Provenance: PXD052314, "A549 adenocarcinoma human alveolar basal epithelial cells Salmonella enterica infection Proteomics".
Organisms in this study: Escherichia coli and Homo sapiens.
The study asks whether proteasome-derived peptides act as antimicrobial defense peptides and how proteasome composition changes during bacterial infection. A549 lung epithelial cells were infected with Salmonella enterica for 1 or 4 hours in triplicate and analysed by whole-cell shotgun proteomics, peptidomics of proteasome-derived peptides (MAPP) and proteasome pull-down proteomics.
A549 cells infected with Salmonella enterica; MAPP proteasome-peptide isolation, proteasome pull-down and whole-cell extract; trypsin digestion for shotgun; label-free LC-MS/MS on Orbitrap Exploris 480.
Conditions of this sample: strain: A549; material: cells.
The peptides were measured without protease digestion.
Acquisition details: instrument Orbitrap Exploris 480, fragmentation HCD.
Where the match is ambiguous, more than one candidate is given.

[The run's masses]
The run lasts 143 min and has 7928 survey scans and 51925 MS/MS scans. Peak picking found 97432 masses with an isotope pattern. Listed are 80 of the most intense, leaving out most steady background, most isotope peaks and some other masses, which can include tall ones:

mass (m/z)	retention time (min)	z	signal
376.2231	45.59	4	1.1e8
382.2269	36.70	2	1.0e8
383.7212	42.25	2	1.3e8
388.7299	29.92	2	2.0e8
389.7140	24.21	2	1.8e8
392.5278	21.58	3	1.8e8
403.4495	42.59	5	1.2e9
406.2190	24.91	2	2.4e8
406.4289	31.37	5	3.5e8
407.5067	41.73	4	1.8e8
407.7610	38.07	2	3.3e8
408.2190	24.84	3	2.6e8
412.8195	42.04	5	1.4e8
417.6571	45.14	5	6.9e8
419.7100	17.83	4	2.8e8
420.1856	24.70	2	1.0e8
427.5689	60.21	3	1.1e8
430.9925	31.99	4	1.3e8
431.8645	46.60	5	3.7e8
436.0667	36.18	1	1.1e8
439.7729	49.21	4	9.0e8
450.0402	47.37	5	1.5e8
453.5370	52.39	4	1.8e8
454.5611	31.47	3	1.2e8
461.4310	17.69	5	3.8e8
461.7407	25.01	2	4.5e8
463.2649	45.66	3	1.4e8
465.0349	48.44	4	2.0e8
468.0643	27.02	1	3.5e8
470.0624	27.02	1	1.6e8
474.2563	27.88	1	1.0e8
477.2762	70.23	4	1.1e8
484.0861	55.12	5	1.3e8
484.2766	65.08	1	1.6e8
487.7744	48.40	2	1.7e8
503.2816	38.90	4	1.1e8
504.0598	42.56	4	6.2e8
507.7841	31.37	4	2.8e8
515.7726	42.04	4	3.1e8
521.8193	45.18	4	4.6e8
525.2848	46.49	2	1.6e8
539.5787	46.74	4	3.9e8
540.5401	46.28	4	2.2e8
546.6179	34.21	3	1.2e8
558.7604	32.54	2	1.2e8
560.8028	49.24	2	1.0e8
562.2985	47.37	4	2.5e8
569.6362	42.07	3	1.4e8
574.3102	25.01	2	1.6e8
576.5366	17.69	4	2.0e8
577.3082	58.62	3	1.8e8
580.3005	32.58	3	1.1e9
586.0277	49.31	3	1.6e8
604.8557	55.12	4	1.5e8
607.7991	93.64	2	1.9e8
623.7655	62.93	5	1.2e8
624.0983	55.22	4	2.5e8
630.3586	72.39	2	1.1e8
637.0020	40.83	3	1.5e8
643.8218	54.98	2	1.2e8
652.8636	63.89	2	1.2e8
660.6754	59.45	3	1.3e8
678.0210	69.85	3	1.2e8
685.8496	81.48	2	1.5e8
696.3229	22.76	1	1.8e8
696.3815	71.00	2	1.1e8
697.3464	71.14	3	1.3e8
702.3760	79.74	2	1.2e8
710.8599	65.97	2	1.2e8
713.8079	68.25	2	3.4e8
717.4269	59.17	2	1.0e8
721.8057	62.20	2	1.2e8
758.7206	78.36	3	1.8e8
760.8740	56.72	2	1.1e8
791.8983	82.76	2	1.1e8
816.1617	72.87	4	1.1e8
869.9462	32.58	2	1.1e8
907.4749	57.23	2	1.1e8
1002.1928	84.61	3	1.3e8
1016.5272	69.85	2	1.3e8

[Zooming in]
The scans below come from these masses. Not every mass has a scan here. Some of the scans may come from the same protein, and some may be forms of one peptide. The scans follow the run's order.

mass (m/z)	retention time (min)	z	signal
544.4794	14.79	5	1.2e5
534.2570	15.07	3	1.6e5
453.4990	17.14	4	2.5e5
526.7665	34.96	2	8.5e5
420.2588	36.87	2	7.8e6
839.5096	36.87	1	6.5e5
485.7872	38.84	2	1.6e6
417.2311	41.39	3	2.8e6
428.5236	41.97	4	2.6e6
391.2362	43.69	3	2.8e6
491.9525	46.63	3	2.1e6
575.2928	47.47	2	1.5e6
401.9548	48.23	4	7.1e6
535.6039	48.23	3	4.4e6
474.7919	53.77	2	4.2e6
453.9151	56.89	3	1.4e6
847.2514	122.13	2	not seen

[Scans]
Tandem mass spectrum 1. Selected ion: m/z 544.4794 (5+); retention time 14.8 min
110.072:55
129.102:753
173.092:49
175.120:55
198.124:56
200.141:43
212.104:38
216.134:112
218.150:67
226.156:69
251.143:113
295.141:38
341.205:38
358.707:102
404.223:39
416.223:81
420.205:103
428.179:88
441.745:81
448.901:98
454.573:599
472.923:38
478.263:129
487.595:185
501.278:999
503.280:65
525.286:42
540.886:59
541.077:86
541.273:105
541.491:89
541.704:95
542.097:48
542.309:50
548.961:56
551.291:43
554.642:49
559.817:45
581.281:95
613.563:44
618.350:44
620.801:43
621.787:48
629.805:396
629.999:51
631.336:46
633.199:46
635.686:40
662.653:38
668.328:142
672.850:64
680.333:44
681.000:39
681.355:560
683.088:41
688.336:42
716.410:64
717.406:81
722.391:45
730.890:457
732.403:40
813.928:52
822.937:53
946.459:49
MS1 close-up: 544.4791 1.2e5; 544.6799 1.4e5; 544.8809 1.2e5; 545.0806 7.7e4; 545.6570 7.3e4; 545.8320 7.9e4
What each peak is: y4 501.278 | b12+++ 454.573 | b12++ 681.355 | b13++ 730.890 | y11++ 629.805 | b13+++ 487.595 | b18+++ 668.328 | y4++ 251.143 | internal SK 216.134 | precursor-NH3^5 iso1 541.273 | y11+++ 420.205 | y6++ 358.707 | y10++ 581.281 | internal PSQD 428.179 | precursor-NH3^5 541.077 | y7++ 416.223 | internal KP 226.156 | b12-NH3++ 672.850 | y6 716.410 | precursor-H2O^5 540.886 | b15+++ 548.961 | internal SK-H2O 198.124 | y1 175.120 | immonium H 110.072 | b15++ 822.937 | b15-H2O++ 813.928 | y8 946.459 | b10++ 559.817 | y11-H2O++ 620.801 | b10-NH3++ 551.291 | y3 404.223 | b6++ 341.205
Hits: {"ALRKPDGSRHQDVPSQDDSKPTQR": "confident"}

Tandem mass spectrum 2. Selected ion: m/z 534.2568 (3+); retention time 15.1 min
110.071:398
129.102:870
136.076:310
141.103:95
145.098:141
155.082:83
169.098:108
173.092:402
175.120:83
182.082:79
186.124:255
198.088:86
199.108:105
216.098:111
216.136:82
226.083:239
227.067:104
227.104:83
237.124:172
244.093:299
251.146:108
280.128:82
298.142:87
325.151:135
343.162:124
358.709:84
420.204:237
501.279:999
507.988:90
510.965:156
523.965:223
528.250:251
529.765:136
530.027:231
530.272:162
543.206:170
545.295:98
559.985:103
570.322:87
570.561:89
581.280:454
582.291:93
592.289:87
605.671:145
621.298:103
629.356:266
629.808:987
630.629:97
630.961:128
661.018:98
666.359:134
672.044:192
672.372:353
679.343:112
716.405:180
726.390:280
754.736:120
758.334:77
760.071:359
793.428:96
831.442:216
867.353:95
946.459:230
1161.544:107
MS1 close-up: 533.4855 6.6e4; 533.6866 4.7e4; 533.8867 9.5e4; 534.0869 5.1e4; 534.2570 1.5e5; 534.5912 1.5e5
Compared with scan 1, this peptide measures about 1117.61 Da lighter. Recurring here: that scan's y4, y4++, y6, y6++, y8, y10++, y11++ and y11+++.
What each peak is: y4 501.279 | y11++ 629.808 | y10++ 581.280 | b2 244.093 | precursor-H2O+++ 528.250 | b2-H2O 226.083 | y11+++ 420.204 | y8 946.459 | y7 831.442 | y6 716.405 | internal PSQDD 543.206 | b3-H2O 325.151 | b3 343.162 | y12++ 679.343 | a2 216.098 | y4++ 251.146 | y10 1161.544 | b2-NH3 227.067 | y11-NH3++ 621.298 | b8-H2O 867.353 | y6++ 358.709 | y1 175.120
Hits: {"QDVPSQDDSKPTQR": "confident"}

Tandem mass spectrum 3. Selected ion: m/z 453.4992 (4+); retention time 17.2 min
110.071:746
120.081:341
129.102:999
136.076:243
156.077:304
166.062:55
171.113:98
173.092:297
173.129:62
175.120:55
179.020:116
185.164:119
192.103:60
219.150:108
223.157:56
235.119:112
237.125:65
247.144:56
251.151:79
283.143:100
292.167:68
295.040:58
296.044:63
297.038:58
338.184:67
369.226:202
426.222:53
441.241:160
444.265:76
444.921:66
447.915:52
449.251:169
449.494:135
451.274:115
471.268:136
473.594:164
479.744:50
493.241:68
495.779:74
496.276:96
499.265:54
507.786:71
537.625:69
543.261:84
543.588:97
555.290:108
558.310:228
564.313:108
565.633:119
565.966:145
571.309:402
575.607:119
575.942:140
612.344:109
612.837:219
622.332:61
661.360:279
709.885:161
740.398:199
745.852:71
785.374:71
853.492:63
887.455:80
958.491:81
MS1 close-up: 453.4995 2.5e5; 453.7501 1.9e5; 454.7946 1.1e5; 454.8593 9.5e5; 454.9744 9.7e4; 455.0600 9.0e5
What each peak is: immonium H 110.071 | y12++ 661.360 | immonium Y 136.076 | y11++ 612.837 | y3 369.226 | y7 740.398 | y13+++ 473.594 | y13++ 709.885 | y12+++ 441.241 | b15+++ 565.966 | y5 555.290 | y10++ 564.313 | b8 958.491 | y9++ 495.779 | b2 292.167 | b4-NH3++ 237.125 | y8 853.492 | b8++ 479.744
Hits: {"KYTPPPHHIGKGEPRP": "confident"}

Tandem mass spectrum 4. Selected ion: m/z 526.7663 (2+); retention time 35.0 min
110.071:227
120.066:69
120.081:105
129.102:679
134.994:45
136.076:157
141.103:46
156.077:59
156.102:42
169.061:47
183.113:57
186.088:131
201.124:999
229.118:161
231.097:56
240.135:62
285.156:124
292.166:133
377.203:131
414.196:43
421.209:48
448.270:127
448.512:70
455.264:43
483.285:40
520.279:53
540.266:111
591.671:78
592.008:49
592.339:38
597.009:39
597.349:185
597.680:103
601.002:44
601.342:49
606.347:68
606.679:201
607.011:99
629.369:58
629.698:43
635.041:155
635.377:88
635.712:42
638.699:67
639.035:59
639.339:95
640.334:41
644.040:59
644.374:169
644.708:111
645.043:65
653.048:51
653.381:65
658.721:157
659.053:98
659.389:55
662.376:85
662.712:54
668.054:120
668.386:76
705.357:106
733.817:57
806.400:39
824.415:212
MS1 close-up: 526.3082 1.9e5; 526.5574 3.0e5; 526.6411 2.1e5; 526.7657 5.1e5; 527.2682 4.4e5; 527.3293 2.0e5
What each peak is: a2 201.124 | y7 824.415 | b2 229.118 | immonium Y 136.076 | y3 377.203 | internal GQV 285.156 | y4 540.266 | y5 639.339 | y1 120.066 | y2-H2O 231.097 | internal VYKE 520.279 | internal YKE 421.209 | b4 414.196 | y7-H2O 806.400
Hits: {"DIGQVYKET": "confident"}

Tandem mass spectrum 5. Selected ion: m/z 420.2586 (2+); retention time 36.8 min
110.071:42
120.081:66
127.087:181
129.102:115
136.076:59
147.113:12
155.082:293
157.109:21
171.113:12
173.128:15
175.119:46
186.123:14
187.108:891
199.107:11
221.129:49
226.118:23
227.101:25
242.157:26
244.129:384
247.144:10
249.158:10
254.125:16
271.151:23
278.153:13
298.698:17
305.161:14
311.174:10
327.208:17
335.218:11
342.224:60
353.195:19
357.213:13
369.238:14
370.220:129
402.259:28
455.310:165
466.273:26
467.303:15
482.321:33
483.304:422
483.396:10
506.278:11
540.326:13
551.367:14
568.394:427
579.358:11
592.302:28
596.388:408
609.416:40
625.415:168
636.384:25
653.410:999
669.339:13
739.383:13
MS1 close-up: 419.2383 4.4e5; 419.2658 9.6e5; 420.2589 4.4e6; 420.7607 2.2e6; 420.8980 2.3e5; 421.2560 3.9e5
What each peak is: b6 653.410 | y2 187.108 | a5 568.394 | b4 483.304 | b5 596.388 | y3 244.129 | internal GP 155.082 | internal GP-CO 127.087 | a6 625.415 | a4 455.310 | b3 370.220 | a3 342.224 | b4-NH3 466.273 | b4++ 242.157 | b6-NH3 636.384 | y3-H2O 226.118 | b2 271.151 | b3-NH3 353.195 | b5++ 298.698 | b6++ 327.208 | b2-NH3 254.125 | y4 357.213 | internal IG 171.113 | b5-NH3 579.358
Hits: {"RNVIIGPA": "confident"}

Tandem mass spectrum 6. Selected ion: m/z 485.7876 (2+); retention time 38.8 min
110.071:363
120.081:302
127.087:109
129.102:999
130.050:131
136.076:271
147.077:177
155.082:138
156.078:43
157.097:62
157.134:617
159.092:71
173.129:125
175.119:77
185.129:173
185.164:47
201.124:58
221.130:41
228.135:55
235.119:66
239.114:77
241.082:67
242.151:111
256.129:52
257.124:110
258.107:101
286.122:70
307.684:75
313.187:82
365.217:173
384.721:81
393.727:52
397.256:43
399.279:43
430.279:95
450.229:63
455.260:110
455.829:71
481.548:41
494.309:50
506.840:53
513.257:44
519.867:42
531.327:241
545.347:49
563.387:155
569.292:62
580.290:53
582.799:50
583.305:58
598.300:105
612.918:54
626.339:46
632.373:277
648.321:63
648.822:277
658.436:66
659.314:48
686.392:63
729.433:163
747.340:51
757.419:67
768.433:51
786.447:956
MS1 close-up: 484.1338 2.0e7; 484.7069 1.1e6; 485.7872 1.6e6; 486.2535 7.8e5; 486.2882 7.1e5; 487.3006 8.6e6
What each peak is: y8 786.447 | a2 157.134 | y6 632.373 | y5 531.327 | b2 185.129 | y7++ 365.217 | y7 729.433 | b3 242.151 | y4 430.279 | b8++ 384.721 | y6-H2O++ 307.684 | y8++ 393.727 | internal GPT 256.129 | b8 768.433
Hits: {"AIGPTTARAL": "confident"}

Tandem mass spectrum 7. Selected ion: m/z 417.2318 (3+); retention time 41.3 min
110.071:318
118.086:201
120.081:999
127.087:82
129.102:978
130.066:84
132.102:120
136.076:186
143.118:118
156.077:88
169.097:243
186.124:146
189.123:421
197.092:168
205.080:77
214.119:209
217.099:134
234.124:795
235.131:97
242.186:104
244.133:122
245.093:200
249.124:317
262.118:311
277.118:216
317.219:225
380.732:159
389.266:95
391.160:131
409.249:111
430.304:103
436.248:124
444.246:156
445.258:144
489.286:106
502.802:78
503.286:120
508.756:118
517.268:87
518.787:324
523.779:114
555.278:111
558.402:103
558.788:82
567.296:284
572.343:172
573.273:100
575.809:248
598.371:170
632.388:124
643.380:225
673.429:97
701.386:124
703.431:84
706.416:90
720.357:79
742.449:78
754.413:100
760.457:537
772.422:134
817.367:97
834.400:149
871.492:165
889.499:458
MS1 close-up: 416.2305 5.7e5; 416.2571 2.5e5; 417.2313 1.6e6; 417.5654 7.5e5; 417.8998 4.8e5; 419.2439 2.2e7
What each peak is: immonium F 120.081 | internal NF-CO 234.124 | y7 760.457 | y8 889.499 | y2 189.123 | y9++ 518.787 | internal FE-CO 249.124 | internal NF 262.118 | y10-NH3++ 567.296 | y10++ 575.809 | y3 317.219 | internal FE 277.118 | b2 214.119 | y1 118.086 | b2-NH3 197.092 | y8-H2O 871.492 | y7++ 380.732 | internal SDKL 444.246 | a2 186.124 | y8++ 445.258 | internal NFE 391.160 | y8-H2O++ 436.248 | internal KL 242.186 | y5 558.402 | y4 430.304 | y6 673.429 | y7-H2O 742.449
Hits: {"VNFESDKLKAV": "confident"}

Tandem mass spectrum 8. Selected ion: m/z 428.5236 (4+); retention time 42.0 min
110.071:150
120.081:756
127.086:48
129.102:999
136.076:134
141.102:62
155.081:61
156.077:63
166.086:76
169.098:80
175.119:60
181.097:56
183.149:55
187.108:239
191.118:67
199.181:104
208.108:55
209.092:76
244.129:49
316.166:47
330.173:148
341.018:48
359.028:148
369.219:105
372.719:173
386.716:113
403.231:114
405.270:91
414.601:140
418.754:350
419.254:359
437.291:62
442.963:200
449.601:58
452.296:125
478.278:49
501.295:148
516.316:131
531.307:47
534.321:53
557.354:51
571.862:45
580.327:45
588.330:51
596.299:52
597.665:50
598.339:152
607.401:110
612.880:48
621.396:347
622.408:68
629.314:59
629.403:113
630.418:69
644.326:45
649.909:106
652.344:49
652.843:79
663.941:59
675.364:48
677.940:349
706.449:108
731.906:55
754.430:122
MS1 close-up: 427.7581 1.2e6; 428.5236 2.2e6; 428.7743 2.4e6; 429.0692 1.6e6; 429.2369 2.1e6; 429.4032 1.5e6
Compared with scan 5, the neutral mass is about 871.56 Da heavier. Recurring here: scan 5's y2 and y3. Shifted by that mass, divided by the ion's charge: scan 5's b4++ to 677.940 (b12++ here).
What each peak is: immonium F 120.081 | b12++ 677.940 | b11++ 621.396 | y2 187.108 | b11+++ 414.601 | b12+++ 452.296 | y2-H2O 169.098 | y3 244.129 | b11-NH3++ 612.880 | b10++ 571.862
Hits: {"KLKAVKGFRNVIIGPA": "fairly confident"}

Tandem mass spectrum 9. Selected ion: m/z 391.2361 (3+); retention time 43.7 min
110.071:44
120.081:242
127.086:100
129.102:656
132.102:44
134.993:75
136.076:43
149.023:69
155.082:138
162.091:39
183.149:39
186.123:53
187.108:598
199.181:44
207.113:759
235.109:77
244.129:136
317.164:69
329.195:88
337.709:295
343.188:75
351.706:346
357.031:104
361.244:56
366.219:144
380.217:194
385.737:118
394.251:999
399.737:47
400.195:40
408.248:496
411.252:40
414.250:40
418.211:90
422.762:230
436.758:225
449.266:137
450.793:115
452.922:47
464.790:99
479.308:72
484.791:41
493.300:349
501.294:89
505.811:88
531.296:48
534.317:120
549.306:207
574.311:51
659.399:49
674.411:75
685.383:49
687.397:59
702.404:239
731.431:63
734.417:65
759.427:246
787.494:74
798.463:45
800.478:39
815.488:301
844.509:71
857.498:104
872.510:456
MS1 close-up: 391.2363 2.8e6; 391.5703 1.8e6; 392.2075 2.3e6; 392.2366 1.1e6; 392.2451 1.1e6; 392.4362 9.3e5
Relative to scan 5, the neutral mass is about 332.18 Da heavier. Shared peaks include scan 5's y2 and y3. Moved by the same mass, divided by the ion's charge: that scan's b3 to 702.404 (b6 here), b4 to 815.488 (b7 here), b4++ to 408.248 (b7++ here), b5++ to 464.790 (b8++ here), b6++ to 493.300 (b9++ here).
What each peak is: y2 187.108 | b7++ 408.248 | b9++ 493.300 | b6++ 351.706 | b7 815.488 | immonium F 120.081 | b6 702.404 | y3 244.129 | b8++ 464.790 | a6 674.411 | a7 787.494 | b2 186.123 | b6-NH3 685.383 | b7-NH3++ 399.737 | b7-NH3 798.463 | b9-NH3++ 484.791
Hits: {"KGFRNVIIGPA": "confident"}

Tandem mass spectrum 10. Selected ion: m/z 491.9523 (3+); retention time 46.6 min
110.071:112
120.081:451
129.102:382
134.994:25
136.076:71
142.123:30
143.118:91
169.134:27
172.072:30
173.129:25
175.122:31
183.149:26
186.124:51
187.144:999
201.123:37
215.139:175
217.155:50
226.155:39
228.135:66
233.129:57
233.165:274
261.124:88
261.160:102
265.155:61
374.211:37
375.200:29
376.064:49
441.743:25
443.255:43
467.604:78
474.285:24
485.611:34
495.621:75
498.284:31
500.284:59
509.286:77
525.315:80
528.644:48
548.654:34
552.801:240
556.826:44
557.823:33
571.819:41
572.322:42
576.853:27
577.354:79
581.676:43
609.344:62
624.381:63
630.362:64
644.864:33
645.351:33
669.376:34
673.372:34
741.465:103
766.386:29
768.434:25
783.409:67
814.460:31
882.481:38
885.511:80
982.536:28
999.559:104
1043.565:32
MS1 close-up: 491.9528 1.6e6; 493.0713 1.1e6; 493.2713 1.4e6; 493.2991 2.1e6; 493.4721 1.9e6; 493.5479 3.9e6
What each peak is: a2 187.144 | immonium F 120.081 | internal LF-CO 233.165 | b2 215.139 | y10 999.559 | y7 741.465 | internal LF 261.160 | internal PKNGK 525.315 | y9 885.511 | internal LN 228.135 | y12++ 630.362 | internal PKNGKV 624.381 | y10++ 500.284 | internal GK 186.124 | y2 217.155 | y11++ 556.826 | internal PK 226.155 | internal NG 172.072 | y10-NH3 982.536 | y3++ 173.129
Hits: {"TLFLNGSPKNGKVV": "confident"}

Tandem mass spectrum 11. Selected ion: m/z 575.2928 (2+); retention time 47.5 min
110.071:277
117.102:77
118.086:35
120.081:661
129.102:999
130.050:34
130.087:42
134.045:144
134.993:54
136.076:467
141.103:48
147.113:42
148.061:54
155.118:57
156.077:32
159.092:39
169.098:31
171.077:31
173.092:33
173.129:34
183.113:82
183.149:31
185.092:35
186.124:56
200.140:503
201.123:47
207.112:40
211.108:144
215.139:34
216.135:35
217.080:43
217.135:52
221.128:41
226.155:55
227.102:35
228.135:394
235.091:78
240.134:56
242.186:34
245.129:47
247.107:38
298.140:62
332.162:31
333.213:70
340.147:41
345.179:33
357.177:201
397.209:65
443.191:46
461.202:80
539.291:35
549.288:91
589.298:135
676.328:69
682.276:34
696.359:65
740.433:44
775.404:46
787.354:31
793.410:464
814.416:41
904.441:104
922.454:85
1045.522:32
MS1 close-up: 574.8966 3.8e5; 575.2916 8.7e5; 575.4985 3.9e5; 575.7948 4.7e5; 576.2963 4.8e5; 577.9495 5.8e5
What each peak is: immonium F 120.081 | a2 200.140 | y7 793.410 | b2 228.135 | b3 357.177 | b2-NH3 211.108 | internal PFSEK 589.298 | y8-H2O 904.441 | y5 549.288 | y8 922.454 | internal EPFS 461.202 | y3 333.213 | internal PFSEKS 676.328 | y7++ 397.209 | y6 696.359 | internal PF-CO 217.135 | internal PF 245.129 | y7-H2O 775.404 | internal SE 217.080 | b3-NH3 340.147 | y1 118.086 | internal KS 216.135 | internal EP 227.102 | internal SEK 345.179 | internal PFS 332.162
Hits: {"NLEPFSEKSV": "confident"}

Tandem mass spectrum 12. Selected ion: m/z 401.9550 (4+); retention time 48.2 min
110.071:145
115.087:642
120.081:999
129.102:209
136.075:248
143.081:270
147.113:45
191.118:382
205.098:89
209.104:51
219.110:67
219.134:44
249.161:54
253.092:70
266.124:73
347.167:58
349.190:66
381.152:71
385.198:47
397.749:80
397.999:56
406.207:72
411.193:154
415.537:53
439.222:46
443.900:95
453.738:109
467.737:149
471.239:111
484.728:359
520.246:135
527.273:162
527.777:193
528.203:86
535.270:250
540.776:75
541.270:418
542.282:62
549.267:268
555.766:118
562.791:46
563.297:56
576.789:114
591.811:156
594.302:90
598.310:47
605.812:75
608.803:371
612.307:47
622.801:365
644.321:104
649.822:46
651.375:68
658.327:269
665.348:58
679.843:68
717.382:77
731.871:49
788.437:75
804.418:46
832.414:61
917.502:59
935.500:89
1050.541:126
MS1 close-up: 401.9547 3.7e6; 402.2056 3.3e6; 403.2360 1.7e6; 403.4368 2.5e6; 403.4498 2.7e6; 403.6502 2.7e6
What each peak is: immonium F 120.081 | a2 115.087 | b2 143.081 | y11++ 658.327 | immonium Y 136.075 | immonium H 110.071 | y8 1050.541 | b10++ 555.766 | y9++ 594.302 | y7 935.500 | y6 788.437 | internal GAH 266.124 | internal GAHD 381.152 | y5 651.375 | y7-H2O 917.502 | b4 347.167 | y12++ 731.871 | b11++ 612.307 | y11+++ 439.222 | y11-NH3++ 649.822 | y2 219.134
Hits: {"AAFGAHDFHRIYIS": "confident"}

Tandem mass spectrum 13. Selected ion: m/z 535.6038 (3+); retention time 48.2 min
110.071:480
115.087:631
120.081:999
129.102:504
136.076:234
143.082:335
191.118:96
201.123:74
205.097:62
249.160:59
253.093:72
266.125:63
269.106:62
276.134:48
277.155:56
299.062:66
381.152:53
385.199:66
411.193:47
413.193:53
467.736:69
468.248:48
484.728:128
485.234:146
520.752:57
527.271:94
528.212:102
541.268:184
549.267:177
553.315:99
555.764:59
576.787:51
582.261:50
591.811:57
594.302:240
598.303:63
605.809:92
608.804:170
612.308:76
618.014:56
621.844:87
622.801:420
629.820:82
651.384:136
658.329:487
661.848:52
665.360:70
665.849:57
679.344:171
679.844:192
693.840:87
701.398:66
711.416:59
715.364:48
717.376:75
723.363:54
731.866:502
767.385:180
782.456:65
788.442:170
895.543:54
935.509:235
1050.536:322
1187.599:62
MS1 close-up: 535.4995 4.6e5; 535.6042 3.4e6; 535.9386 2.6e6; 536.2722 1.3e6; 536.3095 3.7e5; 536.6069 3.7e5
Same neutral mass as scan 12, in a different charge state and at about the same time. Shared peaks include that scan's b11++, y5, y6, y7, y8, y9++, y11++ and y12++.
What each peak is: immonium F 120.081 | a2 115.087 | y12++ 731.866 | y11++ 658.329 | immonium H 110.071 | b2 143.082 | y8 1050.536 | y9++ 594.302 | y7 935.509 | immonium Y 136.076 | y13++ 767.385 | y6 788.442 | y5 651.384 | b12++ 693.840 | y10++ 629.820 | b11++ 612.308 | y2-H2O 201.123 | internal HD 253.093 | internal GAH 266.125 | y9 1187.599 | internal FG 205.097 | b10++ 555.764 | internal IY-CO 249.160 | internal IY 277.155 | internal FGAH 413.193 | internal GAHD 381.152 | internal AFG 276.134
Hits: {"AAFGAHDFHRIYIS": "confident"}

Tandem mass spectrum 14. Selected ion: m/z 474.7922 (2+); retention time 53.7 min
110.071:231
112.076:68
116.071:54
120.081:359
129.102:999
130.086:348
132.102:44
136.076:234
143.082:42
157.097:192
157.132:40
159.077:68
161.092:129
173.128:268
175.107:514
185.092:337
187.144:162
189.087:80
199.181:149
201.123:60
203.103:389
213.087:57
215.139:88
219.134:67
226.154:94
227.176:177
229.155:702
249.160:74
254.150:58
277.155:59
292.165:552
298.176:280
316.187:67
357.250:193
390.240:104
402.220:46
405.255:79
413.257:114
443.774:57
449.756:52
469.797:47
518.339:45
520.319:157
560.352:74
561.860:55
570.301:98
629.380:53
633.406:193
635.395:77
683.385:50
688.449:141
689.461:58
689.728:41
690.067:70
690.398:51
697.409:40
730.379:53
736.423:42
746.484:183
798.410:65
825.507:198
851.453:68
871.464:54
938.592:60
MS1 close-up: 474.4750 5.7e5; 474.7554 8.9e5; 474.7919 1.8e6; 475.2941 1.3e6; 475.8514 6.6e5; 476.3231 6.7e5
What each peak is: y2 229.155 | a2 175.107 | b2 203.103 | b2-H2O 185.092 | b3-H2O 298.176 | immonium Y 136.076 | y3 357.250 | y6 746.484 | y4 520.319 | internal LLY 390.240 | b3 316.187 | y1 132.102
Hits: {"TTLLYKPI": "confident"}
Another precursor seems to contribute: TSIADRLNVEFALIHKERKK/5 at m/z 474.47, with b2 189.087 | y4 560.352 | y5 688.449 | y6 825.507 | b8 871.464 | y7 938.592

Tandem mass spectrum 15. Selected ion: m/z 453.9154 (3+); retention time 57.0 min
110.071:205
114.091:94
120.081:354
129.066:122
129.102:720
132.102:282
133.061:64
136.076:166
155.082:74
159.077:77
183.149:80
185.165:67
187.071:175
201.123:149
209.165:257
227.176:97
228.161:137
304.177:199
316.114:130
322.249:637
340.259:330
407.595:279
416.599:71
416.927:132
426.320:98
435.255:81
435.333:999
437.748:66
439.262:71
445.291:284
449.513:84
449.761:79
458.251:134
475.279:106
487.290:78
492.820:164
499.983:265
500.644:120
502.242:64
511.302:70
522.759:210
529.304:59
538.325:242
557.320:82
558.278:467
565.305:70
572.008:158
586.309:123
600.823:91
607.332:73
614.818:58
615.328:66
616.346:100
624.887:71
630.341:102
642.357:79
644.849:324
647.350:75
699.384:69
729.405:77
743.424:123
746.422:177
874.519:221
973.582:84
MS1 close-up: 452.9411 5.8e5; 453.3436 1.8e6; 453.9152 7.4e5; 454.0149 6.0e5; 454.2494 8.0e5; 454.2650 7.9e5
What each peak is: b10++ 558.278 | y11++ 644.849 | y1 132.102 | y7 874.519 | y6 746.422 | b2 129.066 | y10++ 616.346 | y2-H2O 227.176 | y1-H2O 114.091 | y8 973.582 | y8++ 487.290 | y6-NH3 729.405 | y5 647.350 | y10-H2O++ 607.332 | b11++ 614.818
Hits: {"AGEEVKVRMDLL": "confident"}

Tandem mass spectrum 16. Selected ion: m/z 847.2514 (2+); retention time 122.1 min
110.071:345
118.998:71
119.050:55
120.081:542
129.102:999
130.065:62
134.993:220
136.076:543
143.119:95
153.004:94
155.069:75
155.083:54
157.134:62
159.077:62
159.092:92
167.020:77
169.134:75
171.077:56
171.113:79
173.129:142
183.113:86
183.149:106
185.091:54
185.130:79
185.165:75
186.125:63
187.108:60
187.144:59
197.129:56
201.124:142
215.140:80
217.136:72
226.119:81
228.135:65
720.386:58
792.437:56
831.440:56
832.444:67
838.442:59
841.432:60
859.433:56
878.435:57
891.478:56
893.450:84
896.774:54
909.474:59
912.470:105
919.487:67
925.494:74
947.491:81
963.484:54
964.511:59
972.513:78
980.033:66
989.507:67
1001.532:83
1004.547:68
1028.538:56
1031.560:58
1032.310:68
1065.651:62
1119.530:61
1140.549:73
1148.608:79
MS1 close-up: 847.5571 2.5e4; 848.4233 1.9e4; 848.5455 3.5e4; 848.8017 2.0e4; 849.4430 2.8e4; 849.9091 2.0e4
What each peak is: none
Hits: unknown

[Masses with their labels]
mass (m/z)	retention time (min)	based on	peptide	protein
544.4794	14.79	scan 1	ALRKPDGSRHQDVPSQDDSKPTQR	AASDHPPT
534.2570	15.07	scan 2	QDVPSQDDSKPTQR	AASDHPPT
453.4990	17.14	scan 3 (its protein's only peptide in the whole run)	KYTPPPHHIGKGEPRP	NDUFS5 (rests on one peptide)
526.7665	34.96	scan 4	DIGQVYKET	AASDHPPT
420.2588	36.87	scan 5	RNVIIGPA	TGM2
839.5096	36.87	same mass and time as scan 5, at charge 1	RNVIIGPA	TGM2
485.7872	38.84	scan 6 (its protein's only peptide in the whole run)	AIGPTTARAL	Mgu (rests on one peptide)
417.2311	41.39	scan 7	VNFESDKLKAV	TGM2
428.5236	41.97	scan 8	KLKAVKGFRNVIIGPA	TGM2
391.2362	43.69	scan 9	KGFRNVIIGPA	TGM2
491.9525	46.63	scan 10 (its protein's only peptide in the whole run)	TLFLNGSPKNGKVV	KCTD9 (rests on one peptide)
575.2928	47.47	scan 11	NLEPFSEKSV	TGM2
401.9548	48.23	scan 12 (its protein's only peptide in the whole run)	AAFGAHDFHRIYIS	RNF40 (rests on one peptide)
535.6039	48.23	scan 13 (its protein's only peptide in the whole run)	AAFGAHDFHRIYIS	RNF40 (rests on one peptide)
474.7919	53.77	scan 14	TTLLYKPI	PRKAB1 (or a close relative)
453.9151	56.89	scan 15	AGEEVKVRMDLL	TGM2
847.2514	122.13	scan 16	unassigned	-

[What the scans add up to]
- Scans 1, 2 and 4: 3 peptides of L-aminoadipate-semialdehyde dehydrogenase-phosphopantetheinyl transferase (AASDHPPT, Q9NRN7). These scans cover residues 208-216 and 244-267 of its 309 residues.
- Scans 5, 7, 8, 9, 11 and 15: 6 peptides of Protein-glutamine gamma-glutamyltransferase 2 (TGM2, P21980). These scans cover residues 533-542, 644-655 and 666-687 of its 687 residues.